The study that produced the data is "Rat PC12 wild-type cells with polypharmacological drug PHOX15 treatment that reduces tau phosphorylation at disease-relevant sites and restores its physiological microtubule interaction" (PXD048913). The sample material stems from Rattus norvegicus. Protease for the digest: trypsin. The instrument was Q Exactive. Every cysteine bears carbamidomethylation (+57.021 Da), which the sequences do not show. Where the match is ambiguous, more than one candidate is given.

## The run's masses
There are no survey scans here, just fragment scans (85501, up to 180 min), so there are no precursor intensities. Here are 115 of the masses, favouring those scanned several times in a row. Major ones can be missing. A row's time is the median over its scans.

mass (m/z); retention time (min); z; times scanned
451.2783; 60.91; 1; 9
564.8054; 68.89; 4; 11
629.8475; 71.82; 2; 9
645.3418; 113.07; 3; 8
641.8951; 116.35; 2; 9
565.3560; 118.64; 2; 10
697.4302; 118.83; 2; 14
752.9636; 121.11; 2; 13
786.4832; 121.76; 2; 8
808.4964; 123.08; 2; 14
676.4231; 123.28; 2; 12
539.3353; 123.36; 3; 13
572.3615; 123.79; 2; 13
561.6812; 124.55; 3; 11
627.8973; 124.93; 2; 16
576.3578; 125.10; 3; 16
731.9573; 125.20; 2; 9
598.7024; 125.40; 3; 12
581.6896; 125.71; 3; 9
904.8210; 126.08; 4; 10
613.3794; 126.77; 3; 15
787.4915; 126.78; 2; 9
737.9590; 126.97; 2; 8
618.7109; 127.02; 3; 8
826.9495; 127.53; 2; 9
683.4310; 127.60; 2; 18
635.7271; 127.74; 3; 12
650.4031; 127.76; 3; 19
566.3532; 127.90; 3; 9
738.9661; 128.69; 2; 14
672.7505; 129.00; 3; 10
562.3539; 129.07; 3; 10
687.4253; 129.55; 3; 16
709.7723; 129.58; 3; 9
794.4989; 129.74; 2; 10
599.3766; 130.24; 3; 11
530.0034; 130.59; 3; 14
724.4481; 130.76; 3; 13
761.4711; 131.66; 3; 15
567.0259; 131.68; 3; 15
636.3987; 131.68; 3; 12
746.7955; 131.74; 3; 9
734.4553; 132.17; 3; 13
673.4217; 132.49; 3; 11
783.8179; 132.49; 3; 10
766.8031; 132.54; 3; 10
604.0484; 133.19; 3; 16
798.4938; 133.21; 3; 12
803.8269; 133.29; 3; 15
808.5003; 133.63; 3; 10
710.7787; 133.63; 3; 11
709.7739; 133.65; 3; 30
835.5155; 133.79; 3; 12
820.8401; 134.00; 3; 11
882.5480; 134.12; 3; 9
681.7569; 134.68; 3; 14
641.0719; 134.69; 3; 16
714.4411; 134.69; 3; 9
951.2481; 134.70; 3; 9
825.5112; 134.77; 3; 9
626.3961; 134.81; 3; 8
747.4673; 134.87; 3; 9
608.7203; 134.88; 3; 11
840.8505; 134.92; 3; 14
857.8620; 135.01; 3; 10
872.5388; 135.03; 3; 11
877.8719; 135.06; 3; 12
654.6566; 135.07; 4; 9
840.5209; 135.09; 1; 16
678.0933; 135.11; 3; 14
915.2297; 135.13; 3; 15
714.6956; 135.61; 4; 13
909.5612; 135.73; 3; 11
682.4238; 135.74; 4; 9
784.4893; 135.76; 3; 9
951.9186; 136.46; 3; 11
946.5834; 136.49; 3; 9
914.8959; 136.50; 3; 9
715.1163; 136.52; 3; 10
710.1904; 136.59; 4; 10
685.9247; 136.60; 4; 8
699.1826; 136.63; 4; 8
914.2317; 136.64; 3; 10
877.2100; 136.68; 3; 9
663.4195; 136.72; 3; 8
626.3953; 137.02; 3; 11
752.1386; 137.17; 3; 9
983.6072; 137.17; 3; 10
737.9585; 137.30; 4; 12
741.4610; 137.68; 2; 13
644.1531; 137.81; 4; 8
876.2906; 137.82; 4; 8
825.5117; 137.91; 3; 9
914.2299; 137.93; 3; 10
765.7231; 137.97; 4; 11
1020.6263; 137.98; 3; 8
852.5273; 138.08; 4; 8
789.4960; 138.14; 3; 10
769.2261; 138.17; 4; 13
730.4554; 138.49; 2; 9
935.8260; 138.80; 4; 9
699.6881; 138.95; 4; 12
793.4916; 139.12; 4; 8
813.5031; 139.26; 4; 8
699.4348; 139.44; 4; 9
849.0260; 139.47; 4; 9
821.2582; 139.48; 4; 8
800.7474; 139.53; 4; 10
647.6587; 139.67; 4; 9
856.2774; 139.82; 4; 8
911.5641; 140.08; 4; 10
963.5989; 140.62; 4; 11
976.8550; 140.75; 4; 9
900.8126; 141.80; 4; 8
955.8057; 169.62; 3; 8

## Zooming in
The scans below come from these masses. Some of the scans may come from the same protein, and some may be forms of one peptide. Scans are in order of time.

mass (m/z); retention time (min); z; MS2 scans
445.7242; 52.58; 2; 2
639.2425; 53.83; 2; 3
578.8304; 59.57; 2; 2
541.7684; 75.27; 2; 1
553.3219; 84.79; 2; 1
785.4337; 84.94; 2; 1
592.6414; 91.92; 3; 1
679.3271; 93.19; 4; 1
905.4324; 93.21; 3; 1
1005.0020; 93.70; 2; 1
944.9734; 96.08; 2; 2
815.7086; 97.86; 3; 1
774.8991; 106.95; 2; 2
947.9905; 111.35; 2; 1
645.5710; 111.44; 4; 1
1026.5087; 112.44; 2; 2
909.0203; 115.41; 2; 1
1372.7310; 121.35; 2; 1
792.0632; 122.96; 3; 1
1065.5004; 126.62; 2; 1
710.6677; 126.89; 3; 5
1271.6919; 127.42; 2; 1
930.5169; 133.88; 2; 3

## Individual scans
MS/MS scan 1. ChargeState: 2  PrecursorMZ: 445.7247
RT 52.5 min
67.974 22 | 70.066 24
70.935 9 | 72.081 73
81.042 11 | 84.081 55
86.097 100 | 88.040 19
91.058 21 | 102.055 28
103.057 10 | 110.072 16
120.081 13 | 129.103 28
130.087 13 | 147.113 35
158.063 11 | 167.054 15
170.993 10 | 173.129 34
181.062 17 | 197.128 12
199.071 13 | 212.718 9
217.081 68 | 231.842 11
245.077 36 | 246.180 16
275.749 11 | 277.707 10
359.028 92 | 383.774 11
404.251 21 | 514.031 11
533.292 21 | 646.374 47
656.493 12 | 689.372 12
Ions assigned: 147.113 is y1; 246.180 is y2; 404.251 is y4; 533.292 is y5; 646.374 is y6; 245.077 is b2; 129.103 is y1-H2O; 130.087 is y1-NH3; 88.040 is a1; 217.081 is a2; 72.081 is immonium V; 84.081 is immonium K-NH3; 86.097 is immonium L/I; 102.055 is immonium E
Assignment: DEIESAVK
Probability correct: 99%

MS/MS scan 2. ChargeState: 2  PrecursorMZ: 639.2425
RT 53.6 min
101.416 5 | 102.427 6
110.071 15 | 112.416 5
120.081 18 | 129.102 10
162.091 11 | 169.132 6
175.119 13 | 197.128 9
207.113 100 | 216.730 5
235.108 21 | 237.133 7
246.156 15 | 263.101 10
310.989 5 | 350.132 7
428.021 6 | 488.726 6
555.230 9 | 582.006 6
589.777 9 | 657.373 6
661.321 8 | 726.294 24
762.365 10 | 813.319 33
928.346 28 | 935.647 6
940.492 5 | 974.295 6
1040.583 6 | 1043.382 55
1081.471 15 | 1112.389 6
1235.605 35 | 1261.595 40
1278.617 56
Ions assigned: 175.119 is y1; 555.230 is y4; 726.294 is y6; 813.319 is y7; 928.346 is y8; 1043.382 is y9; 235.108 is b2; 350.132 is b3; 207.113 is a2; 263.101 is internal-FD; 120.081 is immonium F
Assignment: SFDDSGNGYCR
Probability correct: 90%

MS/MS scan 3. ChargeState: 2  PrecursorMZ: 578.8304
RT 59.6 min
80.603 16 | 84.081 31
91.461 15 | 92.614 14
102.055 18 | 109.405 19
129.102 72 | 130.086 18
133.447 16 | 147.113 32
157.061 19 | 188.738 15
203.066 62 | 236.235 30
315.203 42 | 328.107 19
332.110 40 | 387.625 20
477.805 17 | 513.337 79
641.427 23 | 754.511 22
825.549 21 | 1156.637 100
Ions assigned: 147.113 is y1; 513.337 is y5; 641.427 is y6; 754.511 is y7; 825.549 is y8; 477.805 is y9²⁺; 203.066 is b2; 332.110 is b3; 129.102 is y1-H2O; 130.086 is y1-NH3; 84.081 is immonium K-NH3; 102.055 is immonium E
Assignment: SDEALKPLGVK
Probability correct: 99%

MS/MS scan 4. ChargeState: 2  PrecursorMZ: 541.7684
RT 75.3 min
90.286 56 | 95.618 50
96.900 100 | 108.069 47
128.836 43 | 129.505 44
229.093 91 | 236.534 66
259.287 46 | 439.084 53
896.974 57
Ions assigned: no ion series assigned
Assignment: no confident match

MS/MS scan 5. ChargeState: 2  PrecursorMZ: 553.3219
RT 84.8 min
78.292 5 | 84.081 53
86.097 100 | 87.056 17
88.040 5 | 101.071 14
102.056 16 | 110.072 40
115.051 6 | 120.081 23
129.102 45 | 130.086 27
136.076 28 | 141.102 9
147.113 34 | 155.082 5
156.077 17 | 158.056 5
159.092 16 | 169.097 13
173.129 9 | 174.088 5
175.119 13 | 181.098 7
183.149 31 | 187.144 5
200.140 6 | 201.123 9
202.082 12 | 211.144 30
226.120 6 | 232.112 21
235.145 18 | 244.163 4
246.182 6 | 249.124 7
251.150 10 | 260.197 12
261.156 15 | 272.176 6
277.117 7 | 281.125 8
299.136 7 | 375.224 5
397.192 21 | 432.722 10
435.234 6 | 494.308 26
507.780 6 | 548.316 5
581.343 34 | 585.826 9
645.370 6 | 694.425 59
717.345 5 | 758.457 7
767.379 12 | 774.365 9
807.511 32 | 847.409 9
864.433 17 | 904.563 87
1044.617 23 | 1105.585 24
Ions assigned: 147.113 is y1; 260.197 is y2; 494.308 is y4; 581.343 is y5; 694.425 is y6; 807.511 is y7; 904.563 is y8; 202.082 is b2; 299.136 is b3; 129.102 is y1-H2O; 130.086 is y1-NH3; 281.125 is b3-H2O; 174.088 is a2; 173.129 is internal-IS-CO; 183.149 is internal-PL-CO; 201.123 is internal-IS; 211.144 is internal-PL; 251.150 is internal-HI; 435.234 is internal-ISPH; 645.370 is internal-PLISPH; 84.081 is immonium K-NH3; 86.097 is immonium L/I; 110.072 is immonium H
Assignment: [+43.0058]-GTPLISPHIK
Probability correct: 85%

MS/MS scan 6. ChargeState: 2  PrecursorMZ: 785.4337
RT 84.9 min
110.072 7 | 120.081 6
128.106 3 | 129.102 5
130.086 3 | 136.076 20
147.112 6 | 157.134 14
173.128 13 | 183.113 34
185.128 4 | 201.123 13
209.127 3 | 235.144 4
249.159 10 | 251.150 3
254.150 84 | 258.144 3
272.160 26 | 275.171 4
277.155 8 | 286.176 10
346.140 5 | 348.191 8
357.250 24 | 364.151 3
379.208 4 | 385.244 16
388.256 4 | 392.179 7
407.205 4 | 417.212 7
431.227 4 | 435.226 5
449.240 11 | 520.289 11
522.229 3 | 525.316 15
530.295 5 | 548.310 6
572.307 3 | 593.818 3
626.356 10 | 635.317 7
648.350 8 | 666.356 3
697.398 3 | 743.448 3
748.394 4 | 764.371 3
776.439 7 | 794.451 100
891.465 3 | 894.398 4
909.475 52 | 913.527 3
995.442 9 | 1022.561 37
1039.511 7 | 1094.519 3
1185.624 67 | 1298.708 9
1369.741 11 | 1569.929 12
Ions assigned: 147.112 is y1; 275.171 is y2; 388.256 is y3; 525.316 is y4; 626.356 is y5; 697.398 is y6; 794.451 is y7; 909.475 is y8; 1022.561 is y9; 1185.624 is y10; 1298.708 is y11; 1369.741 is y12; 201.123 is b2; 272.160 is b3; 385.244 is b4; 548.310 is b5; 648.350 is b12²⁺; 129.102 is y1-H2O; 130.086 is y1-NH3; 258.144 is y2-NH3; 891.465 is y8-H2O; 183.113 is b2-H2O; 254.150 is b3-H2O; 530.295 is b5-H2O; 173.128 is a2; 357.250 is a4; 157.134 is internal-AI-CO; 185.128 is internal-AI; 249.159 is internal-IY-CO; 251.150 is internal-HL; 277.155 is internal-IY; 286.176 is internal-TAI; 348.191 is internal-AIY; 379.208 is internal-HLQ; 392.179 is internal-YID; 407.205 is internal-PATH; 449.240 is internal-TAIY; 520.289 is internal-PATHL; 110.072 is immonium H; 136.076 is immonium Y
Assignment: VTAIYIDPATHLQK
Probability correct: 99%

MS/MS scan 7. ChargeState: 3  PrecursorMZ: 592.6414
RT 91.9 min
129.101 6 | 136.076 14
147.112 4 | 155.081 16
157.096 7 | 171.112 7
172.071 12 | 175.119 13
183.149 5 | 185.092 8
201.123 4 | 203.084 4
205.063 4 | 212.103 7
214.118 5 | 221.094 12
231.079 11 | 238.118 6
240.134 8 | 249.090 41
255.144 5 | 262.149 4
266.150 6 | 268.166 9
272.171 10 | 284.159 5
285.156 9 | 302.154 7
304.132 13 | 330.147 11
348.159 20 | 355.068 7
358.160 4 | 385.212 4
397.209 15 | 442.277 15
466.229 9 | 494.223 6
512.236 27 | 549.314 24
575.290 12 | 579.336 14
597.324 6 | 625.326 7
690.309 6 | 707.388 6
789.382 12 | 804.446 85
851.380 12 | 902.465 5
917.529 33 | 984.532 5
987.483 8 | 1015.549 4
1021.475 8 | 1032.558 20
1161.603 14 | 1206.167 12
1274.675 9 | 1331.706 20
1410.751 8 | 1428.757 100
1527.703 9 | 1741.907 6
Ions assigned: 175.119 is y1; 272.171 is y2; 442.277 is y4; 579.336 is y5; 707.388 is y6; 804.446 is y7; 917.529 is y8; 1032.558 is y9; 1161.603 is y10; 1274.675 is y11; 1331.706 is y12; 1428.757 is y13; 249.090 is b2; 348.159 is b3; 255.144 is y2-NH3; 1410.751 is y13-H2O; 185.092 is b2-CH4SO; 231.079 is b2-H2O; 284.159 is b3-CH4SO; 330.147 is b3-H2O; 221.094 is a2; 155.081 is internal-PG; 171.112 is internal-GL; 201.123 is internal-TV; 268.166 is internal-PGL; 358.160 is internal-LED; 397.209 is internal-PGLE; 512.236 is internal-PGLED
Assignment: M[+15.9949]TVPGLEDLPQHGLPR
Probability correct: 99%

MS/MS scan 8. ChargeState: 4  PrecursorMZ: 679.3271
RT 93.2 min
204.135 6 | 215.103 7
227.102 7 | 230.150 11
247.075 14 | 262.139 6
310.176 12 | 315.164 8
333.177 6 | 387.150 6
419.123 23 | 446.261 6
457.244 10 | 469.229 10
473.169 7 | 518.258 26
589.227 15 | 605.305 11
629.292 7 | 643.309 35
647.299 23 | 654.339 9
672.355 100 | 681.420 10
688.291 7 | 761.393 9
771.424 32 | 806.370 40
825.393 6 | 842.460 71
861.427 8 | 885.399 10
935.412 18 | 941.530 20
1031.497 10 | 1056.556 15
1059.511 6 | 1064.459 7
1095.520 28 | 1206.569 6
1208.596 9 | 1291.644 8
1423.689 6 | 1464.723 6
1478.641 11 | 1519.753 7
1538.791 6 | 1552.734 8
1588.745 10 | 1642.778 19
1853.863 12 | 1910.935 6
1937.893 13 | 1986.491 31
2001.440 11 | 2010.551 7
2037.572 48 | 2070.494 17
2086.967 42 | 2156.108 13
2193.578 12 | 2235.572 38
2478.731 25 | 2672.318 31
Ions assigned: 204.135 is y2; 518.258 is y5; 647.299 is y6; 861.427 is y8; 605.305 is b5; 825.393 is b7; 1059.511 is b9; 1206.569 is b10; 1853.863 is b16; 315.164 is y3-NH3; 629.292 is y6-H2O; 1937.893 is b17-NH3
Assignment: LRGYDYGPHFQGVYEATLEGEQGK
Probability correct: 90%
Looks chimeric with: TKPIWTRNPDDITNEEYGEFYK/4 at m/z 679.83, with 230.150 is b2; 310.176 is y2; 457.244 is y3; 643.309 is y5; 806.370 is y6; 935.412 is y7; 1064.459 is y8; 1538.791 is b13; 1910.935 is b16

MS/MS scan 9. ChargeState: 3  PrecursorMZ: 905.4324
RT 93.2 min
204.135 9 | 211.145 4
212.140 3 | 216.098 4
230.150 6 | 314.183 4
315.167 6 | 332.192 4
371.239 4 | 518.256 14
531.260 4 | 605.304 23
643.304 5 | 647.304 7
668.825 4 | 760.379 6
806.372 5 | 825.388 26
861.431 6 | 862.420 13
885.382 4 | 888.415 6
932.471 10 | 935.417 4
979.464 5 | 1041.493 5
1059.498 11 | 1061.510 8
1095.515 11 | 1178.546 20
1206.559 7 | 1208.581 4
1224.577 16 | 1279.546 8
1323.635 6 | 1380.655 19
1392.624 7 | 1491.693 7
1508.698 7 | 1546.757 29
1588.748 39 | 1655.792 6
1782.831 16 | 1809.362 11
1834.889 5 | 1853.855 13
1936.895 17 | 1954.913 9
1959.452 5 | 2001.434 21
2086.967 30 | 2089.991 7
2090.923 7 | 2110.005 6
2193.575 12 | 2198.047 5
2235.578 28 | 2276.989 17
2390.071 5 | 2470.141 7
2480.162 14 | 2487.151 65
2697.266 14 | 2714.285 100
The same neutral mass as scan 8, at another charge and at about the same time. Recurring here: scan 8's b7, b9, b10, b16, y2, y5, y6 and y8.
Ions assigned: 204.135 is y2; 332.192 is y3; 518.256 is y5; 647.304 is y6; 760.379 is y7; 861.431 is y8; 932.471 is y9; 1061.510 is y10; 531.260 is y10²⁺; 1224.577 is y11; 1323.635 is y12; 1380.655 is y13; 1508.698 is y14; 1655.792 is y15; 2110.005 is y19; 605.304 is b5; 825.388 is b7; 1059.498 is b9; 1206.559 is b10; 1782.831 is b15; 1853.855 is b16; 1954.913 is b17; 314.183 is y3-H2O; 315.167 is y3-NH3; 1491.693 is y14-NH3; 888.415 is y16-NH3²⁺; 1041.493 is b9-H2O; 1936.895 is b17-H2O; 2714.285 is precursor
Assignment: LRGYDYGPHFQGVYEATLEGEQGK
Probability correct: 99%

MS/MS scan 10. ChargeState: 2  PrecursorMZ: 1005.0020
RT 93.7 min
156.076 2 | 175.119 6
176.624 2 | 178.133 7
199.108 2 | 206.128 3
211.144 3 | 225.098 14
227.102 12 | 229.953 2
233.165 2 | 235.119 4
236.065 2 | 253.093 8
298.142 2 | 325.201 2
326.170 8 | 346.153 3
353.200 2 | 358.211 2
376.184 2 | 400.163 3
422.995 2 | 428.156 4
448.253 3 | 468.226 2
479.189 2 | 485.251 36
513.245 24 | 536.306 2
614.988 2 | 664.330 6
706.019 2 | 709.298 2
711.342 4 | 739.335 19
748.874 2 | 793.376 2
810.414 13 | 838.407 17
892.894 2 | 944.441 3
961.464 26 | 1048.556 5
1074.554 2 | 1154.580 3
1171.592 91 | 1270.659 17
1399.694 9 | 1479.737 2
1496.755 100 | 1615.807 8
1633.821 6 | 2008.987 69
Ions assigned: 175.119 is y1; 448.253 is y4; 664.330 is y6; 793.376 is y7; 961.464 is y9; 1074.554 is y10; 1171.592 is y11; 1270.659 is y12; 1399.694 is y13; 1496.755 is y14; 748.874 is y14²⁺; 1633.821 is y15; 376.184 is b3; 513.245 is b4; 739.335 is b6; 838.407 is b7; 1048.556 is b9; 944.441 is y9-NH3; 1154.580 is y11-NH3; 1479.737 is y14-NH3; 1615.807 is y15-H2O; 233.165 is a2; 485.251 is a4; 711.342 is a6; 810.414 is a7; 2008.987 is precursor; 199.108 is internal-PE-CO; 211.144 is internal-PI; 225.098 is internal-DH-CO; 227.102 is internal-PE; 235.119 is internal-HP; 253.093 is internal-DH; 298.142 is internal-PAE; 326.170 is internal-PEV; 400.163 is internal-FDH; 479.189 is internal-DHPE; 536.306 is internal-PEVPI
Assignment: LFDHPEVPIPAESESVSR
Probability correct: 99%

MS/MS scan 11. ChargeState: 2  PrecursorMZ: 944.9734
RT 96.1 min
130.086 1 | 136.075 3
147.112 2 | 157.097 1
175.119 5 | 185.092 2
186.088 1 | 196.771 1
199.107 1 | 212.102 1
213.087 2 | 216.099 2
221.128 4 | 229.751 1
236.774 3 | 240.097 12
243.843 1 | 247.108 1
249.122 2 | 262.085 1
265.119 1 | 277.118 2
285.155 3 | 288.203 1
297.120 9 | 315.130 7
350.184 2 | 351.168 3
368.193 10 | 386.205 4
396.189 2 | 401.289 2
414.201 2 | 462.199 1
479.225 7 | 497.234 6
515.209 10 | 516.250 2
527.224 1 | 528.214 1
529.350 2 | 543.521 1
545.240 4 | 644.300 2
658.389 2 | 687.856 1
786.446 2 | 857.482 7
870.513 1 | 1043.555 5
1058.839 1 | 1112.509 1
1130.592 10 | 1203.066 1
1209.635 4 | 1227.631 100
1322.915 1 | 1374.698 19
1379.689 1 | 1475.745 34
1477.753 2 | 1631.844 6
Ions assigned: 175.119 is y1; 288.203 is y2; 401.289 is y3; 529.350 is y4; 658.389 is y5; 786.446 is y6; 857.482 is y7; 1043.555 is y9; 1130.592 is y10; 1227.631 is y11; 1374.698 is y12; 687.856 is y12²⁺; 1475.745 is y13; 1631.844 is y15; 315.130 is b3; 414.201 is b4; 1209.635 is y11-H2O; 240.097 is b2-H2O; 297.120 is b3-H2O; 396.189 is b4-H2O; 497.234 is b5-H2O; 644.300 is b6-H2O; 386.205 is a4; 157.097 is internal-GV; 185.092 is internal-PS; 186.088 is internal-QG; 221.128 is internal-TF-CO; 249.122 is internal-TF; 285.155 is internal-QGV
Assignment: EQGVTFPSGEAQEQLIR
Probability correct: 99%

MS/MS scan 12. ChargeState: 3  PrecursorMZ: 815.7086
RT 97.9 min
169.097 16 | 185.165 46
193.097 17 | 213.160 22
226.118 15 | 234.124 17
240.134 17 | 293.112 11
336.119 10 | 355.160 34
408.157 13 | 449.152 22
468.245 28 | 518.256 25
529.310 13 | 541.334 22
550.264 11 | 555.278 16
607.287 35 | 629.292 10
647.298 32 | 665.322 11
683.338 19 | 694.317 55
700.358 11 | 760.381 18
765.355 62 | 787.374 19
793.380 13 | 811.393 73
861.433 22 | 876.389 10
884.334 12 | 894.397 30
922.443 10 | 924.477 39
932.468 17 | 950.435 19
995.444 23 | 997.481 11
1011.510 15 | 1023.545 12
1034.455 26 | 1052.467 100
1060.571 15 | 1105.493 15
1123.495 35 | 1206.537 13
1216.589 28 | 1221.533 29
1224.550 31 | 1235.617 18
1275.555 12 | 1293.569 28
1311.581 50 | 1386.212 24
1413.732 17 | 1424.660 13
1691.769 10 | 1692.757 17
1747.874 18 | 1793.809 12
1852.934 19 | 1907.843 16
Against scan 9, this peptide measures about 269.17 Da lighter. The peaks in common include scan 9's y5, y6, y7, y8 and y9.
Ions assigned: 518.256 is y5; 647.298 is y6; 760.381 is y7; 861.433 is y8; 932.468 is y9; 336.119 is b3; 1221.533 is b11; 629.292 is y6-H2O; 193.097 is a2
Assignment: GYDYGPHFQGVYEATLEGEQGK
Probability correct: 90%

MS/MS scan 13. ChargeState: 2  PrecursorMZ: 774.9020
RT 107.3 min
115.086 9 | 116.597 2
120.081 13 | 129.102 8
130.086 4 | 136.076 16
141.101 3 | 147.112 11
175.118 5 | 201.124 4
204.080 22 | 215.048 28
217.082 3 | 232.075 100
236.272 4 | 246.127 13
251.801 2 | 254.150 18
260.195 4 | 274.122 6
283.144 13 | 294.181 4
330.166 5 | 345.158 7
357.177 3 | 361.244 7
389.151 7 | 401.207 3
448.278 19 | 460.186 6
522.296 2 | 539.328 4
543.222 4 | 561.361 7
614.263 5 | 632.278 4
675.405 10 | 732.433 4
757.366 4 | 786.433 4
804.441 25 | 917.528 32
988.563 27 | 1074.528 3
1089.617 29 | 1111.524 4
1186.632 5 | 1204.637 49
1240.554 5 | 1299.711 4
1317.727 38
Ions assigned: 147.112 is y1; 260.195 is y2; 361.244 is y3; 448.278 is y4; 561.361 is y5; 675.405 is y6; 804.441 is y7; 917.528 is y8; 988.563 is y9; 1089.617 is y10; 1204.637 is y11; 1317.727 is y12; 232.075 is b2; 345.158 is b3; 460.186 is b4; 632.278 is b6; 129.102 is y1-H2O; 130.086 is y1-NH3; 786.433 is y7-H2O; 1186.632 is y11-H2O; 1299.711 is y12-H2O; 543.222 is b5-H2O; 614.263 is b6-H2O; 204.080 is a2; 201.124 is internal-LS; 217.082 is internal-DT; 246.127 is internal-CI-CO; 274.122 is internal-CI; 330.166 is internal-IDT; 357.177 is internal-LEN; 389.151 is internal-CID
Assignment: ACIDTALENLSTLK
Probability correct: 99%

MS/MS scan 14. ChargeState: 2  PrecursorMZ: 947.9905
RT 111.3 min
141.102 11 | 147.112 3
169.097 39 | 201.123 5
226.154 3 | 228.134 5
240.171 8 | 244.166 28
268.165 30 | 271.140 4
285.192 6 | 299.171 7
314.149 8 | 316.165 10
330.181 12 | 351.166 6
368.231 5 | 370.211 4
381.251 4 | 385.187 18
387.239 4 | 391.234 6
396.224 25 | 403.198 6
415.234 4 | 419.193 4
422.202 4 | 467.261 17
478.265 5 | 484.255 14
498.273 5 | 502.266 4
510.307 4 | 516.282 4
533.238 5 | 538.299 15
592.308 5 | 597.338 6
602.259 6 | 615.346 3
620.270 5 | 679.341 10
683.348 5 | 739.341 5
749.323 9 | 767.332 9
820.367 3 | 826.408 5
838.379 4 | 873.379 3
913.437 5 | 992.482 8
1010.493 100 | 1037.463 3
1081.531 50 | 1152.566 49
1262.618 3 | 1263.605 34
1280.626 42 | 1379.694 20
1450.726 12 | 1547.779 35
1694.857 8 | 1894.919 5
Ions assigned: 147.112 is y1; 244.166 is y2; 391.234 is y3; 478.265 is y4; 592.308 is y5; 679.341 is y6; 826.408 is y7; 913.437 is y8; 1010.493 is y9; 1081.531 is y10; 1152.566 is y11; 1280.626 is y12; 1379.694 is y13; 1450.726 is y14; 1547.779 is y15; 1694.857 is y16; 201.123 is b2; 516.282 is b5; 615.346 is b6; 226.154 is y2-H2O; 992.482 is y9-H2O; 1262.618 is y12-H2O; 1263.605 is y12-NH3; 330.181 is b3-H2O; 498.273 is b5-H2O; 597.338 is b6-H2O; 141.102 is internal-PA-CO; 169.097 is internal-PA; 228.134 is internal-VQ; 268.165 is internal-PAV; 271.140 is internal-QAA; 299.171 is internal-AVQ; 316.165 is internal-FPA; 370.211 is internal-AVQA; 396.224 is internal-PAVQ; 403.198 is internal-SFPA; 415.234 is internal-FPAV; 419.193 is internal-PSFS; 467.261 is internal-PAVQA; 533.238 is internal-PSFSN; 538.299 is internal-PAVQAA; 620.270 is internal-PSFSNS
Assignment: ISFPAVQAAPSFSNSFPK
Probability correct: 99%

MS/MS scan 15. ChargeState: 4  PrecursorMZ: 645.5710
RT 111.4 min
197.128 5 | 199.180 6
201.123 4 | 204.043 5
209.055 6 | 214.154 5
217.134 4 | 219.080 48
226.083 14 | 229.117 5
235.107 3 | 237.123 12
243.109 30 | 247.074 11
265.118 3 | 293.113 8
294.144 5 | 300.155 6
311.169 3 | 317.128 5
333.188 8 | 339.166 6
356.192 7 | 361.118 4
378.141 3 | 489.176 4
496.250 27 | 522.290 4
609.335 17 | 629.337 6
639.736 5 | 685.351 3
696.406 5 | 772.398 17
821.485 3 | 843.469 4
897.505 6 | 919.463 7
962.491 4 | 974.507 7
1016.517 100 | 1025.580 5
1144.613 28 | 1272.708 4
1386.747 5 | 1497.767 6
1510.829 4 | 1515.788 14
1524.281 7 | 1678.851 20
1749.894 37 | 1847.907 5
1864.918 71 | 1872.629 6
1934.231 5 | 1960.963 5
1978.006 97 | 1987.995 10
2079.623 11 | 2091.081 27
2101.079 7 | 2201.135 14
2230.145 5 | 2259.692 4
Ions assigned: 333.188 is y3; 496.250 is y4; 609.335 is y5; 772.398 is y6; 919.463 is y7; 1016.517 is y8; 1144.613 is y9; 1272.708 is y10; 1386.747 is y11; 1515.788 is y12; 1678.851 is y13; 1749.894 is y14; 1864.918 is y15; 1978.006 is y16; 2091.081 is y17; 247.074 is b2; 361.118 is b3; 489.176 is b4; 1497.767 is y12-H2O; 1847.907 is y15-NH3; 1960.963 is y16-NH3; 2201.135 is y18-H2O; 219.080 is a2; 201.123 is internal-LD-CO; 229.117 is internal-LD; 235.107 is internal-AY; 237.123 is internal-YT-CO; 243.109 is internal-NQ; 265.118 is internal-YT; 293.113 is internal-YE; 300.155 is internal-LDA; 356.192 is internal-NQI
Assignment: DMNQILDAYENKKPFYLYTGR
Probability correct: 99%

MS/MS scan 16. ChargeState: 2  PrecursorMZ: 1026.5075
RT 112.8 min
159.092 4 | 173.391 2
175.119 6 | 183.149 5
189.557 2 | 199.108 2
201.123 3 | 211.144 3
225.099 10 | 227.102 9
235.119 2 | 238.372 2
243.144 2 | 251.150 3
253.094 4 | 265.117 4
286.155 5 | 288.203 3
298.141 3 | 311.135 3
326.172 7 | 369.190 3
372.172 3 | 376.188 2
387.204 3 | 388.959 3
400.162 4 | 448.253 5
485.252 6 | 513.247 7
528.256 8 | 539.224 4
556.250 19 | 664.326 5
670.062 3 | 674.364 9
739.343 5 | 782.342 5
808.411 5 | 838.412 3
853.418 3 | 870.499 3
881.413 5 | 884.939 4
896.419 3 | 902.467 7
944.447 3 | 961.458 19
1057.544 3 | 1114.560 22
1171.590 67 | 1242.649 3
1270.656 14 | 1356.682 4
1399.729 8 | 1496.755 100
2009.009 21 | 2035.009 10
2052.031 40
Ions assigned: no ion series assigned
Assignment: unknown

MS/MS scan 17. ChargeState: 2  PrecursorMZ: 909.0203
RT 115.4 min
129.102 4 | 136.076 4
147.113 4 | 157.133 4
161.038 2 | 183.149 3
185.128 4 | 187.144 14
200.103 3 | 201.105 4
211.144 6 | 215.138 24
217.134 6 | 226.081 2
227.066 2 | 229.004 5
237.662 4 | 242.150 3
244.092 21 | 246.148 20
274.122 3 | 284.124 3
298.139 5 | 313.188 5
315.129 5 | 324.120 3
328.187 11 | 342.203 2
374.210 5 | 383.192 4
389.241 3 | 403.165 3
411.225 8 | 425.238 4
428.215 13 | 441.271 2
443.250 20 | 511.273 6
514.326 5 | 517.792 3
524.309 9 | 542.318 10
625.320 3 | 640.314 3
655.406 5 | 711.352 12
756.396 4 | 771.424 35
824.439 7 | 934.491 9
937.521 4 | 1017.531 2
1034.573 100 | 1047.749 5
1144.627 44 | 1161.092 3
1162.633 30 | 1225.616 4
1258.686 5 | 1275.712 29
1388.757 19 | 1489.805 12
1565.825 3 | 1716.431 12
Ions assigned: 374.210 is y3; 511.273 is y4; 640.314 is y5; 711.352 is y6; 824.439 is y7; 937.521 is y8; 1034.573 is y9; 517.792 is y9²⁺; 1162.633 is y10; 1275.712 is y11; 1489.805 is y13; 215.138 is b2; 443.250 is b4; 542.318 is b5; 655.406 is b6; 1144.627 is y10-H2O; 1258.686 is y11-NH3; 425.238 is b4-H2O; 524.309 is b5-H2O; 187.144 is a2; 514.326 is a5; 157.133 is internal-IA-CO; 183.149 is internal-PL-CO; 185.128 is internal-IA; 200.103 is internal-QA; 211.144 is internal-PL; 242.150 is internal-LQ; 328.187 is internal-IDV; 342.203 is internal-LID; 441.271 is internal-LIDV
Assignment: TLIDVLQPLIAEHQAR
Probability correct: 99%

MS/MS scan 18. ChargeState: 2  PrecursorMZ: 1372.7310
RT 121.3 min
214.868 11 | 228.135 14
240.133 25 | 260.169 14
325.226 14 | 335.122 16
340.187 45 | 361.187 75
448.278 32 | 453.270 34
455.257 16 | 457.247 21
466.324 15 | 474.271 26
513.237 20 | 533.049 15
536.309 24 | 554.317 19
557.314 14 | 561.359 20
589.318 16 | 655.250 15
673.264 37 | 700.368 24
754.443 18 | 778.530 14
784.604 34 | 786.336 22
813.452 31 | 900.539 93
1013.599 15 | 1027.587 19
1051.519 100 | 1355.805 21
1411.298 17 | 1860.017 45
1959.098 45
Ions assigned: 1051.519 is y9; 1860.017 is y17; 1959.098 is y18; 673.264 is b7; 786.336 is b8; 1027.587 is y19-H2O²⁺; 655.250 is b7-H2O; 228.135 is internal-GGI; 240.133 is internal-PAA
Assignment: SGECPAAIVGGINLLLKPNTSVQFMK
Probability correct: 60%

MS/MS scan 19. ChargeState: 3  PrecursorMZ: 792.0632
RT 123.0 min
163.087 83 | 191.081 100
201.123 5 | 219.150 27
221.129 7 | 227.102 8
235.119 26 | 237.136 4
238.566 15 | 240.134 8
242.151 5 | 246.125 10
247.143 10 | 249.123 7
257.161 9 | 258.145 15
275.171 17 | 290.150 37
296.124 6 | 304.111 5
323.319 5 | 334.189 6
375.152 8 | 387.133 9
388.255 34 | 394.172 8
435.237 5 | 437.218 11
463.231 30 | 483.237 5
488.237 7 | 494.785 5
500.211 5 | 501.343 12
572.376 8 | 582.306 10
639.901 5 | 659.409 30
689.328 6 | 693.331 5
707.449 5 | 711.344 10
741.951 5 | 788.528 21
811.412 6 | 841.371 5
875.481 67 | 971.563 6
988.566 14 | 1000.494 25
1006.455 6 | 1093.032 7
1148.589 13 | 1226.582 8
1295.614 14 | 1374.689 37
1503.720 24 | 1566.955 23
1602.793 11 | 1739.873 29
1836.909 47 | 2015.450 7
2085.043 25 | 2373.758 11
Ions assigned: 275.171 is y2; 388.255 is y3; 501.343 is y4; 572.376 is y5; 659.409 is y6; 875.481 is y8; 988.566 is y9; 494.785 is y9²⁺; 1148.589 is y10; 1374.689 is y12; 1503.720 is y13; 1602.793 is y14; 1739.873 is y15; 1836.909 is y16; 2085.043 is y18; 191.081 is b1; 290.150 is b2; 437.218 is b3; 1000.494 is b8; 1226.582 is b10; 257.161 is y2-H2O; 258.145 is y2-NH3; 163.087 is a1; 201.123 is internal-LS; 219.150 is internal-VF-CO; 221.129 is internal-FT-CO; 227.102 is internal-EP; 235.119 is internal-PH; 237.136 is internal-HV; 242.151 is internal-LQ; 247.143 is internal-VF; 249.123 is internal-FT; 304.111 is internal-SES; 334.189 is internal-PHV; 375.152 is internal-SESA; 387.133 is internal-PEC; 435.237 is internal-TPHV; 463.231 is internal-PHVE; 483.237 is internal-FTPH; 689.328 is internal-PHVEPE
Assignment: [+43.0058]-FVFTPHVEPECLSESAILQK
Probability correct: 90%

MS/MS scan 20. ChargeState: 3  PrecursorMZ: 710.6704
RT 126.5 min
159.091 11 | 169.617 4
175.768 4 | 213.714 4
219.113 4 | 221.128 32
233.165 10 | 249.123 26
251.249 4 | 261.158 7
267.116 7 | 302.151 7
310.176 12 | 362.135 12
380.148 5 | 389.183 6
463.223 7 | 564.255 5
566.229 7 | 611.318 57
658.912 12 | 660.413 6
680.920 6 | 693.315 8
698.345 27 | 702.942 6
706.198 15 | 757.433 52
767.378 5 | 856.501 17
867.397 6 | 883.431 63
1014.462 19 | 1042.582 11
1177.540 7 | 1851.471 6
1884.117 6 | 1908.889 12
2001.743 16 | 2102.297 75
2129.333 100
Ions assigned: 310.176 is y2; 611.318 is y5; 698.345 is y6; 883.431 is y8; 1014.462 is y9; 1177.540 is y10; 249.123 is b2; 221.128 is a2; 302.151 is internal-PGF; 389.183 is internal-SPGF
Assignment: TFIFSDLEYMGQSPGFYK
Probability correct: 90%
Looks chimeric with: DTYWVPISWVR/2 at m/z 711.37, with 380.148 is b3; 757.433 is y6; 856.501 is y7; 1042.582 is y8

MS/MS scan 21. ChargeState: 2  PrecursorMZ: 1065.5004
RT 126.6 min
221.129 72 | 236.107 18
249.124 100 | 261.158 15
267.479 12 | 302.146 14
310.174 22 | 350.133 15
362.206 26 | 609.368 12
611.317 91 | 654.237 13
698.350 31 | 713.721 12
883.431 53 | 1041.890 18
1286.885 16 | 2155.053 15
The same neutral mass as scan 20, in a different charge state and at about the same time. Recurring here: that scan's b2, y2, y5, y6 and y8.
Ions assigned: 310.174 is y2; 611.317 is y5; 698.350 is y6; 883.431 is y8; 249.124 is b2; 362.206 is b3; 221.129 is a2; 261.158 is internal-FI; 350.133 is internal-FSD
Assignment: TFIFSDLEYMGQSPGFYK
Probability correct: 90%

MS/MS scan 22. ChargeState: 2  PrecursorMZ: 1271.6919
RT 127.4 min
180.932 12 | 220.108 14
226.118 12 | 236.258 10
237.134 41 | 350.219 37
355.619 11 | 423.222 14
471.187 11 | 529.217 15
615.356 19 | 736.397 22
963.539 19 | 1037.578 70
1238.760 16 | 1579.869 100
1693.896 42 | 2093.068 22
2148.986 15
Ions assigned: 615.356 is y5; 1037.578 is y9; 1579.869 is y14; 1693.896 is y15; 237.134 is b2; 350.219 is b3; 736.397 is b7; 963.539 is b9; 423.222 is internal-PPVE
Assignment: VHLTGIDINPNALFPPVEFPVPR
Probability correct: 90%

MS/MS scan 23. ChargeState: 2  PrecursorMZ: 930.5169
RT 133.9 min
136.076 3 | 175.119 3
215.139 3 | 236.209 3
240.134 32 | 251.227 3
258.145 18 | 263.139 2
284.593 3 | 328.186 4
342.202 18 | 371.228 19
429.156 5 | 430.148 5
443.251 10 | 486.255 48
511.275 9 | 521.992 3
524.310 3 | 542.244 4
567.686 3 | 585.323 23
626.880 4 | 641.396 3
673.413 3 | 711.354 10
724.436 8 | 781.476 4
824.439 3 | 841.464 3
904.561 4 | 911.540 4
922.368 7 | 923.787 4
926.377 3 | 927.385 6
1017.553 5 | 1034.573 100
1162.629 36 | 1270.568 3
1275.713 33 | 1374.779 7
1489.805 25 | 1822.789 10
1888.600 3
Compared with scan 17, the neutral mass is about 42.99 Da heavier. The peaks in common include that scan's y4, y6, y7, y9, y10, y11 and y13. Moved by the same mass: scan 17's b4 to 486.255, b5 to 585.323.
Ions assigned: 175.119 is y1; 511.275 is y4; 711.354 is y6; 824.439 is y7; 1034.573 is y9; 1162.629 is y10; 1275.713 is y11; 1374.779 is y12; 1489.805 is y13; 258.145 is b2; 371.228 is b3; 486.255 is b4; 585.323 is b5; 1017.553 is y9-NH3; 240.134 is b2-H2O; 328.186 is internal-IDV; 342.202 is internal-LID; 524.310 is internal-PLIAE
Assignment: [+43.0058]-TLIDVLQPLIAEHQAR
Probability correct: 90%

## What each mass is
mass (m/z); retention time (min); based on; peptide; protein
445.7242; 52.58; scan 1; DEIESAVK; Wars1
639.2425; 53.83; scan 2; SFDDSGNGYCR; Fasn
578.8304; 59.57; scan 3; SDEALKPLGVK; Fasn
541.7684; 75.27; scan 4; unknown; -
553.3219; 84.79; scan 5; [+43.0058]-GTPLISPHIK; Fasn
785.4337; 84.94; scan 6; VTAIYIDPATHLQK; Fasn
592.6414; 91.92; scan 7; M[+15.9949]TVPGLEDLPQHGLPR; Fasn
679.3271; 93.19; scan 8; LRGYDYGPHFQGVYEATLEGEQGK; Fasn
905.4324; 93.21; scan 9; LRGYDYGPHFQGVYEATLEGEQGK; Fasn
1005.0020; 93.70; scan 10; LFDHPEVPIPAESESVSR; Fasn
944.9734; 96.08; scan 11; EQGVTFPSGEAQEQLIR; Fasn
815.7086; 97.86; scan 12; GYDYGPHFQGVYEATLEGEQGK; Fasn
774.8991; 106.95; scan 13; ACIDTALENLSTLK; Fasn
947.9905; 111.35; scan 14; ISFPAVQAAPSFSNSFPK; Wars1
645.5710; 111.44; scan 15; DMNQILDAYENKKPFYLYTGR; Wars1
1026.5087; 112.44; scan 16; unknown; -
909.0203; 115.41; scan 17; TLIDVLQPLIAEHQAR; Wars1
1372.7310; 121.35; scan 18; SGECPAAIVGGINLLLKPNTSVQFMK (uncertain); Fasn, if the peptide is right
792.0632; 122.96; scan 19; [+43.0058]-FVFTPHVEPECLSESAILQK; Fasn
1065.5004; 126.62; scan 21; TFIFSDLEYMGQSPGFYK; Wars1
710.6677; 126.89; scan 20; TFIFSDLEYMGQSPGFYK; Wars1
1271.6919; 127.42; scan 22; VHLTGIDINPNALFPPVEFPVPR; Fasn
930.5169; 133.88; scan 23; [+43.0058]-TLIDVLQPLIAEHQAR; Wars1

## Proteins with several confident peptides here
- Scans 1, 14, 15, 17, 20, 21 and 23: 5 peptides of Tryptophan--tRNA ligase, cytoplasmic (Wars1, Q6P7B0). These scans cover residues 38-45, 146-166, 236-253, 282-299 and 437-452 of its 481 residues.
- Scans 2, 3, 5, 6, 7, 8, 9, 10, 11, 12, 13, 19 and 22: 12 peptides of Fatty acid synthase (Fasn, P12785). These scans cover residues 214-224, 258-274, 523-533, 803-835, 968-985, 997-1020, 1053-1066, 1118-1137, 1160-1175 and 1221-1234 of its 2505 residues. Scan 18 may belong here too.